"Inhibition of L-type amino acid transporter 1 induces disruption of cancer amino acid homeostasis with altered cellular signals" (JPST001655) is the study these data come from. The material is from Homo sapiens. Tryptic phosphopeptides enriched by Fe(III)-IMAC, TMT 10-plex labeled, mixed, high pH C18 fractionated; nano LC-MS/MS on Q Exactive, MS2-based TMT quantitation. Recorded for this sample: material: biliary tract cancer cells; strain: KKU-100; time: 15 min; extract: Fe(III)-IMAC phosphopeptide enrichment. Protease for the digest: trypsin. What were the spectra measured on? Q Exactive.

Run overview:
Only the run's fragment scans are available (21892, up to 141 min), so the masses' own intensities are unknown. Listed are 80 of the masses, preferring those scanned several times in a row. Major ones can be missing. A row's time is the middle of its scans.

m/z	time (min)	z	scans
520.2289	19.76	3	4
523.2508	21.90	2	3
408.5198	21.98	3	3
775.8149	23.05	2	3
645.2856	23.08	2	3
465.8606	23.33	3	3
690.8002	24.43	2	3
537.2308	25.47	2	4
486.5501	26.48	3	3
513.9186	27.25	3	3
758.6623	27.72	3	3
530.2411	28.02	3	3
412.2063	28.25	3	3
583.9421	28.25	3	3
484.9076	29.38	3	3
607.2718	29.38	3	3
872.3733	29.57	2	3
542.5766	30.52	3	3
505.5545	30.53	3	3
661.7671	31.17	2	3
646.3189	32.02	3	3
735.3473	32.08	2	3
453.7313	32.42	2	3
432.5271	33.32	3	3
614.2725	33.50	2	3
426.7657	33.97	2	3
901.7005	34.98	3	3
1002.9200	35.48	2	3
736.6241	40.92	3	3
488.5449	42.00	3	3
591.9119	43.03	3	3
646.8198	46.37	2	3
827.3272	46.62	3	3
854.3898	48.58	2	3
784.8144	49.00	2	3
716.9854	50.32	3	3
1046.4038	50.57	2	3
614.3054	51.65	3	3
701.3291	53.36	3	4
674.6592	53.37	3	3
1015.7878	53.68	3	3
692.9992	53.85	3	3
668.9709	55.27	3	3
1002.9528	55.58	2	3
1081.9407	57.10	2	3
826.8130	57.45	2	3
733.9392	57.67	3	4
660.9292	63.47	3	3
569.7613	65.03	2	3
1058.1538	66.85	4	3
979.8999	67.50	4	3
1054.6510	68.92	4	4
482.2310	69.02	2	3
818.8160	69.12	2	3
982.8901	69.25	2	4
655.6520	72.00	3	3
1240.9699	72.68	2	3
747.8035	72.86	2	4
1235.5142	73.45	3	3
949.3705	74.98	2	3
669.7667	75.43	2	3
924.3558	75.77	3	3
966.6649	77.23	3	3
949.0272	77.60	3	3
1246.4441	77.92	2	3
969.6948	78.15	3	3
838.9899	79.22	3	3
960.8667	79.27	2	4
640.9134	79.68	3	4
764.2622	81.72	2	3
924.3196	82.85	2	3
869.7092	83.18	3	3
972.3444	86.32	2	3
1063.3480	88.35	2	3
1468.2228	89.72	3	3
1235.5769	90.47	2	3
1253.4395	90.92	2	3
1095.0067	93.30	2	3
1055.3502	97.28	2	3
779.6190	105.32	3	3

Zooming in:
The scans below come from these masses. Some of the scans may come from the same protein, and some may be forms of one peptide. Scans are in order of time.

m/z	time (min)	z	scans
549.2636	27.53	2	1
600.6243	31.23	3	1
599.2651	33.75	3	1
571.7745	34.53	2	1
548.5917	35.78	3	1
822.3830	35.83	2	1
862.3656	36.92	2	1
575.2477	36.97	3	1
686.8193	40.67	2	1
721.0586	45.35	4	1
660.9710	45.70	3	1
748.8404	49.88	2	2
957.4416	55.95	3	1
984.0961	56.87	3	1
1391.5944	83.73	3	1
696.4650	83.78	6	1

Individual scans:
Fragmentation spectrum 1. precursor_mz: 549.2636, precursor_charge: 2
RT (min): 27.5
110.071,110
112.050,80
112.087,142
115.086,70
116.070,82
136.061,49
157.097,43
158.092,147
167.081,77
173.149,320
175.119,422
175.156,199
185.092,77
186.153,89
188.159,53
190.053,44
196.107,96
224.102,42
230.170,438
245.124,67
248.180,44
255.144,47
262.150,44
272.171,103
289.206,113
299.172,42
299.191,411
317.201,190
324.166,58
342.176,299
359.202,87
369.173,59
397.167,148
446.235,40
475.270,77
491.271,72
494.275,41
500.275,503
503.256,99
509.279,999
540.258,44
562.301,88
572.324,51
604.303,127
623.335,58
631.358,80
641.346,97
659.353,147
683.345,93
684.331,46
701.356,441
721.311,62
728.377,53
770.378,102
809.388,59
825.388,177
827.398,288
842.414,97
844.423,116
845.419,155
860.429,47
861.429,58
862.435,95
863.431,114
Proposed sequence: [TMT6plex]-S[Phospho]PTGSPSR
Conf.: 0.99
From: B-cell CLL/lymphoma 9-like protein (BCL9L, Q86UU0)
Ion assignments: 175.119: y(1); 262.150: y(2); 359.202: y(3); 446.235: y(4); 503.256: y(5); 604.303: y(6); 701.356: y(7); 397.167: b(1); 158.092: y(1)-NH3; 245.124: y(2)-NH3; 342.176: y(3)-NH3; 683.345: y(7)-H2O; 684.331: y(7)-NH3; 641.346: b(5)-H3PO4; 721.311: b(5)-H2O; 369.173: a(1); 500.275: parent-H3PO4++; 540.258: parent-H2O++; 112.087: imm(R-NH3); 230.170: whole tag

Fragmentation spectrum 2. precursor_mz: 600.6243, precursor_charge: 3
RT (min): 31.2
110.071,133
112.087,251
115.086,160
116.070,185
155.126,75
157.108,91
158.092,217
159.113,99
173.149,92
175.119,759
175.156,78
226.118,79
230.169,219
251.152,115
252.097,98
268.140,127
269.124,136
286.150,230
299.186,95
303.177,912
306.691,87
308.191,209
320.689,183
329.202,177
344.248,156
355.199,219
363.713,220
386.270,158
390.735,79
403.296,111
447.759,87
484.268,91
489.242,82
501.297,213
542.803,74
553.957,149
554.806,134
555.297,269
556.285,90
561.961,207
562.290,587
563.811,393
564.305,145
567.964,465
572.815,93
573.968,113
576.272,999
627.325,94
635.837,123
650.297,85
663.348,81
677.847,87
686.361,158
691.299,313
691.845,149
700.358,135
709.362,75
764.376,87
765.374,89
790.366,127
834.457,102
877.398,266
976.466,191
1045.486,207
Proposed sequence: [TMT6plex]-RDRS[Phospho]VSVDSGEQR
Conf.: 0.99
From: B-cell CLL/lymphoma 9-like protein (BCL9L, Q86UU0)
Ion assignments: 175.119: y(1); 303.177: y(2); 489.242: y(4); 576.272: y(5); 691.299: y(6); 790.366: y(7); 877.398: y(8); 976.466: y(9); 386.270: b(1); 501.297: b(2); 251.152: b(2)++; 329.202: b(3)++; 157.108: y(1)-H2O; 158.092: y(1)-NH3; 286.150: y(2)-NH3; 1045.486: y(10)-H3PO4; 484.268: b(2)-NH3; 320.689: b(3)-NH3++; 363.713: b(4)-H3PO4++; 563.811: b(8)-H3PO4++; 635.837: b(10)-H3PO4++; 700.358: b(11)-H3PO4++; 567.964: parent-H3PO4+++; 112.087: imm(R-NH3); 230.169: whole tag

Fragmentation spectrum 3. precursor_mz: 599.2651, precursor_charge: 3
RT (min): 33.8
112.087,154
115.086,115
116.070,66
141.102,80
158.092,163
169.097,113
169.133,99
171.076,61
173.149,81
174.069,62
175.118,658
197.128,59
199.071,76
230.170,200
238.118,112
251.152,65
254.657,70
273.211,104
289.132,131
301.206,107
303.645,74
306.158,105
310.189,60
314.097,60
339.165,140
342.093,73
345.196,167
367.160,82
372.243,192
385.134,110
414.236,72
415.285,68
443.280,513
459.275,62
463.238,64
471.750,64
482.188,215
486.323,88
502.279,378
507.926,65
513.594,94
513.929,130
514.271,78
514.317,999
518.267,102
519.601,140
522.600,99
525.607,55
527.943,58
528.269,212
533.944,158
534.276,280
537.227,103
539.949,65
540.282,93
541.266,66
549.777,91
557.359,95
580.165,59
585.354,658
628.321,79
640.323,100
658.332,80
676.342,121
Proposed sequence: [TMT6plex]-DRT[Phospho]SRDSS[Phospho]PVMR
Conf.: 0.40
Competing matches: [TMT6plex]-DRTS[Phospho]RDSS[Phospho]PVMR 0.40; [TMT6plex]-DRT[Phospho]SRDS[Phospho]SPVMR 0.05; [TMT6plex]-DRTS[Phospho]RDS[Phospho]SPVMR 0.05
These differ only in where the modification sits.
From: Retinoblastoma-like protein 2 (RBL2, Q08999)
Ion assignments for the leading candidate: 175.118: y(1); 306.158: y(2); 502.279: y(4); 345.196: b(1); 251.152: b(2)++; 158.092: y(1)-NH3; 289.132: y(2)-NH3; 658.332: y(6)-H3PO4; 414.236: b(5)-H3PO4++; 471.750: b(6)-H3PO4++; 112.087: imm(R-NH3); 230.170: whole tag

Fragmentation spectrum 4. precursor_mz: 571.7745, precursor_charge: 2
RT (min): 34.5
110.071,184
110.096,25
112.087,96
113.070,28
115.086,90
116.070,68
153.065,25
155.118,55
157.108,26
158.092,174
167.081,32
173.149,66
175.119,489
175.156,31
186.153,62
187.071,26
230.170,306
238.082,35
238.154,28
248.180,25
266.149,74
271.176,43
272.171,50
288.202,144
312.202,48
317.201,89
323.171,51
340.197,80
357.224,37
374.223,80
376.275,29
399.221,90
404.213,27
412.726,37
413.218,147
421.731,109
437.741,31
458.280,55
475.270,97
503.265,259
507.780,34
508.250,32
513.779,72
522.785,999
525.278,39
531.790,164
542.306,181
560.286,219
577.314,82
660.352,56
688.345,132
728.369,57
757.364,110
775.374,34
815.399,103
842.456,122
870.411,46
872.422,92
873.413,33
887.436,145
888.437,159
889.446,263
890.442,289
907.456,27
Proposed sequence: [TMT6plex]-SGEGQS[Phospho]LR
Conf.: 0.99
From: Ubiquitin recognition factor in ER-associated degradation protein 1 (UFD1, Q92890)
Ion assignments: 175.119: y(1); 288.202: y(2); 317.201: b(1); 374.223: b(2); 503.265: b(3); 560.286: b(4); 688.345: b(5); 157.108: y(1)-H2O; 158.092: y(1)-NH3; 271.176: y(2)-NH3; 357.224: y(3)-H3PO4; 542.306: y(5)-H3PO4; 728.369: y(7)-H3PO4; 757.364: b(6)-H3PO4; 475.270: a(3); 660.352: a(5); 522.785: parent-H3PO4++; 187.071: internal GE; 112.087: imm(R-NH3); 230.170: whole tag

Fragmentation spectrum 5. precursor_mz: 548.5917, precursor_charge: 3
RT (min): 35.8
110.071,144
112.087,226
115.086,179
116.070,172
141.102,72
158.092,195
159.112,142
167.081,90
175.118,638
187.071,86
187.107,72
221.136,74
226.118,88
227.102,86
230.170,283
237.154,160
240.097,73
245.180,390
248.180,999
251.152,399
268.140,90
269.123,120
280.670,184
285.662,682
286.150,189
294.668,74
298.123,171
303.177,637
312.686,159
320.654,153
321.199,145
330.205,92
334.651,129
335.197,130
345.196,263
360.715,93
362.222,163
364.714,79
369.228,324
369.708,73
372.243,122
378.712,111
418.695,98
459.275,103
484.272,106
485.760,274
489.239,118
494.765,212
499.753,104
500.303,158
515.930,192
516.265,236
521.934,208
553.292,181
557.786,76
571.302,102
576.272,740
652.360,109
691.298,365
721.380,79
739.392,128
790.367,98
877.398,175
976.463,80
Relative to scan 2, this peptide measures about 156.10 Da lighter. Recurring here: scan 2's y(1), y(2), y(4), y(5), y(6), y(7), y(8) and y(9). Moved by the same mass, divided by the ion's charge: scan 2's b(2) to 345.196 (b(1) here), b(3)++ to 251.152 (b(2)++ here).
Proposed sequence: [TMT6plex]-DRS[Phospho]VSVDSGEQR
Conf.: 0.99
From: B-cell CLL/lymphoma 9-like protein (BCL9L, Q86UU0)
Ion assignments: 175.118: y(1); 303.177: y(2); 489.239: y(4); 576.272: y(5); 691.298: y(6); 790.367: y(7); 877.398: y(8); 976.463: y(9); 345.196: b(1); 251.152: b(2)++; 334.651: b(3)++; 158.092: y(1)-NH3; 286.150: y(2)-NH3; 484.272: b(2)-NH3; 285.662: b(3)-H3PO4++; 335.197: b(4)-H3PO4++; 378.712: b(5)-H3PO4++; 418.695: b(5)-H2O++; 485.760: b(7)-H3PO4++; 557.786: b(9)-H3PO4++; 515.930: parent-H3PO4+++; 159.112: internal VS-CO; 187.071: internal GE; 187.107: internal VS; 112.087: imm(R-NH3); 230.170: whole tag; 516.265: parent-H3PO4+++ isotope

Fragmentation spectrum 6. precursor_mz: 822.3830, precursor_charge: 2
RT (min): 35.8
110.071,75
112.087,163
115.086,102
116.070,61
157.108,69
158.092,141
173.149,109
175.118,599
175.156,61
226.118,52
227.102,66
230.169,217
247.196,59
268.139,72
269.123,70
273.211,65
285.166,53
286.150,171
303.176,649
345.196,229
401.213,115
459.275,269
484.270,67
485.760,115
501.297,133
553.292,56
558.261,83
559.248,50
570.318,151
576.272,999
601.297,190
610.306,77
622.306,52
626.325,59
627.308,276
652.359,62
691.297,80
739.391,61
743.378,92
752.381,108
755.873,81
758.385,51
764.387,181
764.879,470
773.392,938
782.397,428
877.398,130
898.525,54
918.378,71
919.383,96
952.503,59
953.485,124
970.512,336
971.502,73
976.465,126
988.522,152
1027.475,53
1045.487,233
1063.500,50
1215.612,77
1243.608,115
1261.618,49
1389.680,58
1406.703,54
The same neutral mass as scan 5, at another charge and at about the same time. Shared peaks include scan 5's b(1), y(1), y(2), y(5), y(6), y(8) and y(9).
Proposed sequence: [TMT6plex]-DRS[Phospho]VSVDSGEQR
Conf.: 0.99
From: B-cell CLL/lymphoma 9-like protein (BCL9L, Q86UU0)
Ion assignments: 175.118: y(1); 303.176: y(2); 576.272: y(5); 691.297: y(6); 877.398: y(8); 976.465: y(9); 345.196: b(1); 501.297: b(2); 157.108: y(1)-H2O; 158.092: y(1)-NH3; 285.166: y(2)-H2O; 286.150: y(2)-NH3; 558.261: y(5)-H2O; 559.248: y(5)-NH3; 1045.487: y(10)-H3PO4; 601.297: y(11)-H3PO4++; 484.270: b(2)-NH3; 570.318: b(3)-H3PO4; 970.512: b(7)-H3PO4; 485.760: b(7)-H3PO4++; 1243.608: b(10)-H3PO4; 622.306: b(10)-H3PO4++; 773.392: parent-H3PO4++; 112.087: imm(R-NH3); 230.169: whole tag

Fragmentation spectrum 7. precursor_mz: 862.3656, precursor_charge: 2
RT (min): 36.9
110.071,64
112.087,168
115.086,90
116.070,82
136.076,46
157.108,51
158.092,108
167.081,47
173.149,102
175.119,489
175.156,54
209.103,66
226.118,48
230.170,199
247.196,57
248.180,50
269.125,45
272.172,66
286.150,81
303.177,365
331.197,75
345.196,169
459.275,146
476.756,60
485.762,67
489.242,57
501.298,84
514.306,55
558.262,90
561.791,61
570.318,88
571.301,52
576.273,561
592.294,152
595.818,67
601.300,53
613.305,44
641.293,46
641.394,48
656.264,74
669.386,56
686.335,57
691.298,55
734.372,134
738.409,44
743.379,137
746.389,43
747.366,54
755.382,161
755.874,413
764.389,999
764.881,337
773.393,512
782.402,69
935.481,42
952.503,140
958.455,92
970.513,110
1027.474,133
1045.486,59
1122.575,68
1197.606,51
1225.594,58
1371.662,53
Compared with scan 5, the neutral mass is about 79.96 Da heavier. Recurring here: that scan's b(1), y(1), y(2), y(4), y(5) and y(6).
Proposed sequence: [TMT6plex]-DRS[Phospho]VS[Phospho]VDSGEQR
Conf.: 0.70
Competing matches: [TMT6plex]-DRS[Phospho]VSVDS[Phospho]GEQR 0.30
These differ only in where the modification sits.
From: B-cell CLL/lymphoma 9-like protein (BCL9L, Q86UU0)
Ion assignments for the leading candidate: 175.119: y(1); 303.177: y(2); 489.242: y(4); 576.273: y(5); 691.298: y(6); 345.196: b(1); 501.298: b(2); 157.108: y(1)-H2O; 158.092: y(1)-NH3; 286.150: y(2)-NH3; 558.262: y(5)-H2O; 958.455: y(9)-H3PO4; 570.318: b(3)-H3PO4; 669.386: b(4)-H3PO4; 112.087: imm(R-NH3); 230.170: whole tag

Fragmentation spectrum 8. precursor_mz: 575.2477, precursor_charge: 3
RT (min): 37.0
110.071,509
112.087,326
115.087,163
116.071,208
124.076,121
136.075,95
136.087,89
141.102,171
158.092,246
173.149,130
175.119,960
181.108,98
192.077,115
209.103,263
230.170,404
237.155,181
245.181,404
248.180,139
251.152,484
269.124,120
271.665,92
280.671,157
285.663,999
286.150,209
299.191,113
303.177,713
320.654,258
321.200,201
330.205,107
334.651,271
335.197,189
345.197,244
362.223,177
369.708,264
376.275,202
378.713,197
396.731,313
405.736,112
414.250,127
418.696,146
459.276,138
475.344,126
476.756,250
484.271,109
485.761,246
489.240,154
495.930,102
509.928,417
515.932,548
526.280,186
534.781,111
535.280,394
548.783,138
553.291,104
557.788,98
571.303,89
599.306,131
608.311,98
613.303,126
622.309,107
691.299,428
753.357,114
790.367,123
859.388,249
Against scan 5, the neutral mass is about 79.97 Da heavier. The peaks in common include scan 5's b(1), b(2)++, b(3)++, y(1), y(2), y(4), y(6) and y(7).
Proposed sequence: [TMT6plex]-DRS[Phospho]VS[Phospho]VDSGEQR
Conf.: 0.98
From: B-cell CLL/lymphoma 9-like protein (BCL9L, Q86UU0)
Ion assignments: 175.119: y(1); 303.177: y(2); 489.240: y(4); 691.299: y(6); 790.367: y(7); 345.197: b(1); 251.152: b(2)++; 334.651: b(3)++; 158.092: y(1)-NH3; 286.150: y(2)-NH3; 859.388: y(8)-H3PO4; 484.271: b(2)-NH3; 285.663: b(3)-H3PO4++; 335.197: b(4)-H3PO4++; 418.696: b(5)-H3PO4++; 112.087: imm(R-NH3); 230.170: whole tag

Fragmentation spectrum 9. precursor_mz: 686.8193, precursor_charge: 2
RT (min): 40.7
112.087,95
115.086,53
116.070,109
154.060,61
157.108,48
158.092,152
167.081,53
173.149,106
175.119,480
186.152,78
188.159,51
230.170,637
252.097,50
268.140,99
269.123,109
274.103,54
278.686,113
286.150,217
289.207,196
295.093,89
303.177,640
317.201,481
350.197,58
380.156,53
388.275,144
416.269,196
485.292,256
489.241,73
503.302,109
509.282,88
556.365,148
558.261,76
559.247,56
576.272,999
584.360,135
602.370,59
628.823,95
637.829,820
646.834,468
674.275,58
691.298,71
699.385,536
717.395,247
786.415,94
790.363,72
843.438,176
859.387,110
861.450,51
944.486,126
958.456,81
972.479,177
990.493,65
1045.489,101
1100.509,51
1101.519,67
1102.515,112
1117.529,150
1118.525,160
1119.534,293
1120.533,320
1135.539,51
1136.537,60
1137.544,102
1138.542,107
Relative to scan 6, this peptide measures about 271.13 Da lighter. The peaks in common include scan 6's y(1), y(2), y(5) and y(6).
Proposed sequence: [TMT6plex]-SVS[Phospho]VDSGEQR
Conf.: 0.99
From: B-cell CLL/lymphoma 9-like protein (BCL9L, Q86UU0)
Ion assignments: 175.119: y(1); 303.177: y(2); 489.241: y(4); 576.272: y(5); 691.298: y(6); 790.363: y(7); 317.201: b(1); 416.269: b(2); 157.108: y(1)-H2O; 158.092: y(1)-NH3; 286.150: y(2)-NH3; 558.261: y(5)-H2O; 559.247: y(5)-NH3; 674.275: y(6)-NH3; 859.387: y(8)-H3PO4; 958.456: y(9)-H3PO4; 485.292: b(3)-H3PO4; 584.360: b(4)-H3PO4; 699.385: b(5)-H3PO4; 786.415: b(6)-H3PO4; 843.438: b(7)-H3PO4; 972.479: b(8)-H3PO4; 289.207: a(1); 388.275: a(2); 637.829: parent-H3PO4++; 274.103: internal SGE; 112.087: imm(R-NH3); 230.170: whole tag

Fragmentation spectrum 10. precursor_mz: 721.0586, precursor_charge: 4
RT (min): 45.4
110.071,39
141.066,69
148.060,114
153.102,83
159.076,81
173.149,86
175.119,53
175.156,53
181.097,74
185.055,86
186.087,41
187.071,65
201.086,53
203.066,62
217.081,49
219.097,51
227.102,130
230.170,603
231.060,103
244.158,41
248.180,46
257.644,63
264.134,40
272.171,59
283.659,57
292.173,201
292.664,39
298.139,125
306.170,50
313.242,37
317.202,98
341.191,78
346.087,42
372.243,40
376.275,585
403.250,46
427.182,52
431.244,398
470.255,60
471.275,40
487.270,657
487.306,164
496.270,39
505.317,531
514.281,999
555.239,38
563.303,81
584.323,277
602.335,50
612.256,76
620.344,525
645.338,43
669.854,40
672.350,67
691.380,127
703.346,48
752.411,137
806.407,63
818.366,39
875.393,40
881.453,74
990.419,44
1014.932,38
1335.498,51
Proposed sequence: [TMT6plex]-SNT[Phospho]PM[Oxidation]GDK[TMT6plex]DDDDDDDADEK[TMT6plex]
Conf.: 0.90
From: E3 ubiquitin-protein ligase UBR4 (UBR4, Q5T4S7)
Ion assignments: 376.275: y(1); 505.317: y(2); 620.344: y(3); 691.380: y(4); 806.407: y(5); 317.202: b(1); 431.244: b(2); 612.256: b(3); 487.306: y(2)-H2O; 244.158: y(2)-H2O++; 602.335: y(3)-H2O; 514.281: b(3)-H3PO4; 403.250: a(2); 159.076: internal DA-CO; 187.071: internal DA; 203.066: internal DD-CO; 231.060: internal DD; 346.087: internal DDD; 645.338: internal GDK[TMT6plex]D; 703.346: internal DK[TMT6plex]DD; 230.170: whole tag

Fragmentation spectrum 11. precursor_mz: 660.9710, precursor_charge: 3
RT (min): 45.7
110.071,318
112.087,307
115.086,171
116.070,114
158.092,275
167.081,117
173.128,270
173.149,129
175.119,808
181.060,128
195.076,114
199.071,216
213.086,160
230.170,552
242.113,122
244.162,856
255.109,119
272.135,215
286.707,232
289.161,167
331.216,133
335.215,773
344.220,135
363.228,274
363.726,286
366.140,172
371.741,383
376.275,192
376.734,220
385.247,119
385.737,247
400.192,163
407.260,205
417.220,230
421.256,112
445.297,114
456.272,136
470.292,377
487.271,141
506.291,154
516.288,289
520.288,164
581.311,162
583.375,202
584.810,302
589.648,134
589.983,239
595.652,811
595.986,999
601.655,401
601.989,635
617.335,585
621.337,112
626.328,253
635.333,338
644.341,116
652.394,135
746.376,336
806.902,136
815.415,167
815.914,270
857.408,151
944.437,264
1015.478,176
Proposed sequence: [TMT6plex]-TRLS[Phospho]TAS[Phospho]EETVQNR
Conf.: 0.80
Competing matches: [TMT6plex]-TRLST[Phospho]AS[Phospho]EETVQNR 0.20
These differ only in where the modification sits.
From: WD repeat-containing protein 62 (WDR62, O43379)
Ion assignments for the leading candidate: 175.119: y(1); 289.161: y(2); 417.220: y(3); 516.288: y(4); 617.335: y(5); 746.376: y(6); 331.216: b(1); 244.162: b(2)++; 158.092: y(1)-NH3; 272.135: y(2)-NH3; 400.192: y(3)-NH3; 857.408: y(7)-H2O; 944.437: y(8)-H3PO4; 1015.478: y(9)-H3PO4; 470.292: b(2)-NH3; 583.375: b(3)-NH3; 335.215: b(4)-H3PO4++; 385.737: b(5)-H3PO4++; 421.256: b(6)-H3PO4++; 112.087: imm(R-NH3); 230.170: whole tag

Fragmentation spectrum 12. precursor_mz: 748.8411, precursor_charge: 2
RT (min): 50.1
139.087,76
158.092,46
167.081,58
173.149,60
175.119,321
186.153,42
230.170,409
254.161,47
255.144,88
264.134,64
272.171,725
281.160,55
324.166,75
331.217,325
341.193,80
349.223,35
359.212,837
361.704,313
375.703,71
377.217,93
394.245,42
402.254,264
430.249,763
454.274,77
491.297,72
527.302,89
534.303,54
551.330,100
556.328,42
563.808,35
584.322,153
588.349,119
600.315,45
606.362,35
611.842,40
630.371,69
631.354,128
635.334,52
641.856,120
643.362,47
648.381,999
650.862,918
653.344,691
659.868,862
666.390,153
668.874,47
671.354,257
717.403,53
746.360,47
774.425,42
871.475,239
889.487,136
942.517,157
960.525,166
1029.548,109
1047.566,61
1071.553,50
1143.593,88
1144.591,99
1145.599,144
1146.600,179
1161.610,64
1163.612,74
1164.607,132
Proposed sequence: [TMT6plex]-EAPGS[Phospho]PPLS[Phospho]PR
Conf.: 0.99
From: B-cell CLL/lymphoma 9-like protein (BCL9L, Q86UU0)
Ion assignments: 175.119: y(1); 272.171: y(2); 746.360: y(6); 359.212: b(1); 430.249: b(2); 527.302: b(3); 584.322: b(4); 158.092: y(1)-NH3; 254.161: y(2)-H2O; 255.144: y(2)-NH3; 341.193: y(3)-H3PO4; 454.274: y(4)-H3PO4; 551.330: y(5)-H3PO4; 648.381: y(6)-H3PO4; 653.344: b(5)-H3PO4; 960.525: b(8)-H3PO4; 331.217: a(1); 402.254: a(2); 556.328: a(4); 230.170: whole tag

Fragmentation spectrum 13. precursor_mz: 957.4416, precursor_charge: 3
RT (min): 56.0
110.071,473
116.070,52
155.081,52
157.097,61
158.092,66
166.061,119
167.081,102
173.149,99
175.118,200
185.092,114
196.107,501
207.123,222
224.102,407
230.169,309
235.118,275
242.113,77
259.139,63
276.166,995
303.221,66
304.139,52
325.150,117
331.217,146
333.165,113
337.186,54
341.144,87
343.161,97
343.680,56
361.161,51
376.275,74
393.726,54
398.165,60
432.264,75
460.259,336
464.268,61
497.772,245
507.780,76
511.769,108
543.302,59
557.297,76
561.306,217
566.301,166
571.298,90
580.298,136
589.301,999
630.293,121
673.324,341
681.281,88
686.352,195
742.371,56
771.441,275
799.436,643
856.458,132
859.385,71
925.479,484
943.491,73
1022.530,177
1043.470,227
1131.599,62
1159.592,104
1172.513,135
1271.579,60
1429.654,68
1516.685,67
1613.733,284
Proposed sequence: [TMT6plex]-TEEPLGS[Phospho]PHPSGTVESPGEGPQDTR
Conf.: 0.99
From: Zinc finger protein 446 (ZNF446, Q9NWS9)
Ion assignments: 175.118: y(1); 276.166: y(2); 673.324: y(6); 859.385: y(8); 1043.470: y(10); 1172.513: y(11); 1271.579: y(12); 1429.654: y(14); 1516.685: y(15); 1613.733: y(16); 331.217: b(1); 460.259: b(2); 589.301: b(3); 686.352: b(4); 799.436: b(5); 856.458: b(6); 158.092: y(1)-NH3; 259.139: y(2)-NH3; 925.479: b(7)-H3PO4; 1022.530: b(8)-H3PO4; 1159.592: b(9)-H3PO4; 580.298: b(9)-H3PO4++; 303.221: a(1); 432.264: a(2); 561.306: a(3); 771.441: a(5); 155.081: internal PG; 157.097: internal PS-CO; 167.081: internal PS-H2O; 185.092: internal PS; 207.123: internal PH-CO; 224.102: internal PSG-H2O; 235.118: internal PH; 242.113: internal PSG; 341.144: internal PQD; 343.161: internal PSGT; 398.165: internal GPQD; 110.071: imm(H); 230.169: whole tag

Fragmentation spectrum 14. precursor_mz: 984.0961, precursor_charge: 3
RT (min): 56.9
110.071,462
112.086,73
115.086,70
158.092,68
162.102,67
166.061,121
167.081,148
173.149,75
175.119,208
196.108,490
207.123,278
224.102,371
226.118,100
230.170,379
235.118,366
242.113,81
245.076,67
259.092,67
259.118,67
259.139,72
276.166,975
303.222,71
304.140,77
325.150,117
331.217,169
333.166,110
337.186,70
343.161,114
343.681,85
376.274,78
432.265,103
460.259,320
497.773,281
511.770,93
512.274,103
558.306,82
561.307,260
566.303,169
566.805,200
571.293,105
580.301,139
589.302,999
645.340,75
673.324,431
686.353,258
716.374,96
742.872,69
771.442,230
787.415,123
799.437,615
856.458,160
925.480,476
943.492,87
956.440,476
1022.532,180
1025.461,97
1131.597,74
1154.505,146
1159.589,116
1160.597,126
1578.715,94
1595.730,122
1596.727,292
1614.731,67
Compared with scan 13, the neutral mass is about 79.96 Da heavier. Recurring here: that scan's b(2), b(3), b(4), b(5), b(6), y(1), y(2) and y(6).
Proposed sequence: [TMT6plex]-TEEPLGS[Phospho]PHPSGTVES[Phospho]PGEGPQDTR
Conf.: 0.98
From: Zinc finger protein 446 (ZNF446, Q9NWS9)
Ion assignments: 175.119: y(1); 276.166: y(2); 673.324: y(6); 956.440: y(9); 331.217: b(1); 460.259: b(2); 589.302: b(3); 686.353: b(4); 799.437: b(5); 856.458: b(6); 158.092: y(1)-NH3; 259.139: y(2)-NH3; 1025.461: y(10)-H3PO4; 1154.505: y(11)-H3PO4; 1595.730: y(16)-H3PO4; 571.293: b(3)-H2O; 925.480: b(7)-H3PO4; 1022.532: b(8)-H3PO4; 1159.589: b(9)-H3PO4; 580.301: b(9)-H3PO4++; 303.222: a(1); 432.265: a(2); 561.307: a(3); 771.442: a(5); 207.123: internal PH-CO; 224.102: internal PSG-H2O; 226.118: internal PQ; 235.118: internal PH; 242.113: internal PSG; 259.092: internal EE; 343.161: internal PSGT; 110.071: imm(H); 112.086: imm(R-NH3); 230.170: whole tag; 1160.597: b(9)-H3PO4 isotope

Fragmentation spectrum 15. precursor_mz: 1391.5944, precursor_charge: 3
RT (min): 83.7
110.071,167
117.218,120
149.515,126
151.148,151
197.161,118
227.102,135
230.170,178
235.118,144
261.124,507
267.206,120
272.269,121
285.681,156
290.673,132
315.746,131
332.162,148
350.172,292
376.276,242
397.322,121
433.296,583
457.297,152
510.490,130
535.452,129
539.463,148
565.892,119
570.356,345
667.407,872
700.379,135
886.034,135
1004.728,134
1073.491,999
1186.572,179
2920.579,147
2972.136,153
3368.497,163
Proposed sequence: [TMT6plex]-GAVENEEDLPELS[Phospho]DS[Phospho]GDEAAWEDEDDADLPHGK[TMT6plex]
Conf.: 0.90
From: Protein arginine N-methyltransferase 3 (PRMT3, O60678)
Ion assignments: 376.276: y(1); 433.296: y(2); 570.356: y(3); 285.681: y(3)++; 667.407: y(4); 457.297: b(3); 700.379: b(5); 1073.491: b(8); 1186.572: b(9); 227.102: internal PE; 235.118: internal PH; 110.071: imm(H); 230.170: whole tag

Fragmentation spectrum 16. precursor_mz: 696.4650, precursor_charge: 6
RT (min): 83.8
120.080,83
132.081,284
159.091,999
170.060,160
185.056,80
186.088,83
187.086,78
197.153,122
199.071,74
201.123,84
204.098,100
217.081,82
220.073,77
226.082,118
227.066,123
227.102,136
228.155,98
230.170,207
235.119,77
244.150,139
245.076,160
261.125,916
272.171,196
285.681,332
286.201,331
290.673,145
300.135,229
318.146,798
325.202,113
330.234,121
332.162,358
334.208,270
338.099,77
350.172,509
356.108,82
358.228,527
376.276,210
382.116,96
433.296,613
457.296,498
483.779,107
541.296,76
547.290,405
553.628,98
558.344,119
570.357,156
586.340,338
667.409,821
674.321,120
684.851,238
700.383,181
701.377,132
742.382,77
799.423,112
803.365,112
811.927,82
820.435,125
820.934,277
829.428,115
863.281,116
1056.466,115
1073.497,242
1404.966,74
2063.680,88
Proposed sequence: [TMT6plex]-GAVENEEDLPELS[Phospho]DS[Phospho]GDEAAWEDEDDADLPHGK[TMT6plex] isolated at M+1
Conf.: 0.90
From: Protein arginine N-methyltransferase 3 (PRMT3, O60678)
Ion assignments: 376.276: y(1); 433.296: y(2); 570.357: y(3); 285.681: y(3)++; 667.409: y(4); 334.208: y(4)++; 483.779: y(7)++; 541.296: y(8)++; 358.228: b(2); 457.296: b(3); 586.340: b(4); 700.383: b(5); 829.428: b(6); 1073.497: b(8); 1056.466: b(8)-NH3; 330.234: a(2); 558.344: a(4); 217.081: internal ED-CO; 227.066: internal ED-H2O; 227.102: internal PE; 235.119: internal PH; 245.076: internal ED; 159.091: imm(W); 230.170: whole tag

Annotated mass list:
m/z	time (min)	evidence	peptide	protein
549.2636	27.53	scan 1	[TMT6plex]-S[Phospho]PTGSPSR	BCL9L
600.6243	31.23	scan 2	[TMT6plex]-RDRS[Phospho]VSVDSGEQR	BCL9L
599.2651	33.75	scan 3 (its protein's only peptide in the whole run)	[TMT6plex]-DRT[Phospho]SRDSS[Phospho]PVMR (site uncertain)	RBL2 (rests on one peptide)
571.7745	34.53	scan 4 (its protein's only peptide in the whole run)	[TMT6plex]-SGEGQS[Phospho]LR	UFD1 (rests on one peptide)
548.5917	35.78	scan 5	[TMT6plex]-DRS[Phospho]VSVDSGEQR	BCL9L
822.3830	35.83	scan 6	[TMT6plex]-DRS[Phospho]VSVDSGEQR	BCL9L
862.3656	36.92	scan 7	[TMT6plex]-DRS[Phospho]VS[Phospho]VDSGEQR (site uncertain)	BCL9L
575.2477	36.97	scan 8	[TMT6plex]-DRS[Phospho]VS[Phospho]VDSGEQR	BCL9L
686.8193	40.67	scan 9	[TMT6plex]-SVS[Phospho]VDSGEQR	BCL9L
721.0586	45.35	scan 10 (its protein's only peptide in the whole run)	[TMT6plex]-SNT[Phospho]PM[Oxidation]GDK[TMT6plex]DDDDDDDADEK[TMT6plex]	UBR4 (rests on one peptide)
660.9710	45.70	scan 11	[TMT6plex]-TRLS[Phospho]TAS[Phospho]EETVQNR (site uncertain)	WDR62
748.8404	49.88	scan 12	[TMT6plex]-EAPGS[Phospho]PPLS[Phospho]PR	BCL9L
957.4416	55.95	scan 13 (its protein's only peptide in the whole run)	[TMT6plex]-TEEPLGS[Phospho]PHPSGTVESPGEGPQDTR	ZNF446 (rests on one peptide)
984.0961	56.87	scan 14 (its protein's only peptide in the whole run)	[TMT6plex]-TEEPLGS[Phospho]PHPSGTVES[Phospho]PGEGPQDTR	ZNF446 (rests on one peptide)
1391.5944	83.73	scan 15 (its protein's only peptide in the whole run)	[TMT6plex]-GAVENEEDLPELS[Phospho]DS[Phospho]GDEAAWEDEDDADLPHGK[TMT6plex]	PRMT3 (rests on one peptide)
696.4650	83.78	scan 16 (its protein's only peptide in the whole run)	[TMT6plex]-GAVENEEDLPELS[Phospho]DS[Phospho]GDEAAWEDEDDADLPHGK[TMT6plex] isolated at M+1	PRMT3 (rests on one peptide)

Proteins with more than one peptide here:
- Scans 1, 2, 5, 6, 7, 8, 9 and 12: 5 peptides of B-cell CLL/lymphoma 9-like protein (BCL9L, Q86UU0). These scans cover residues 17-27, 113-125 and 987-994 of its 1499 residues.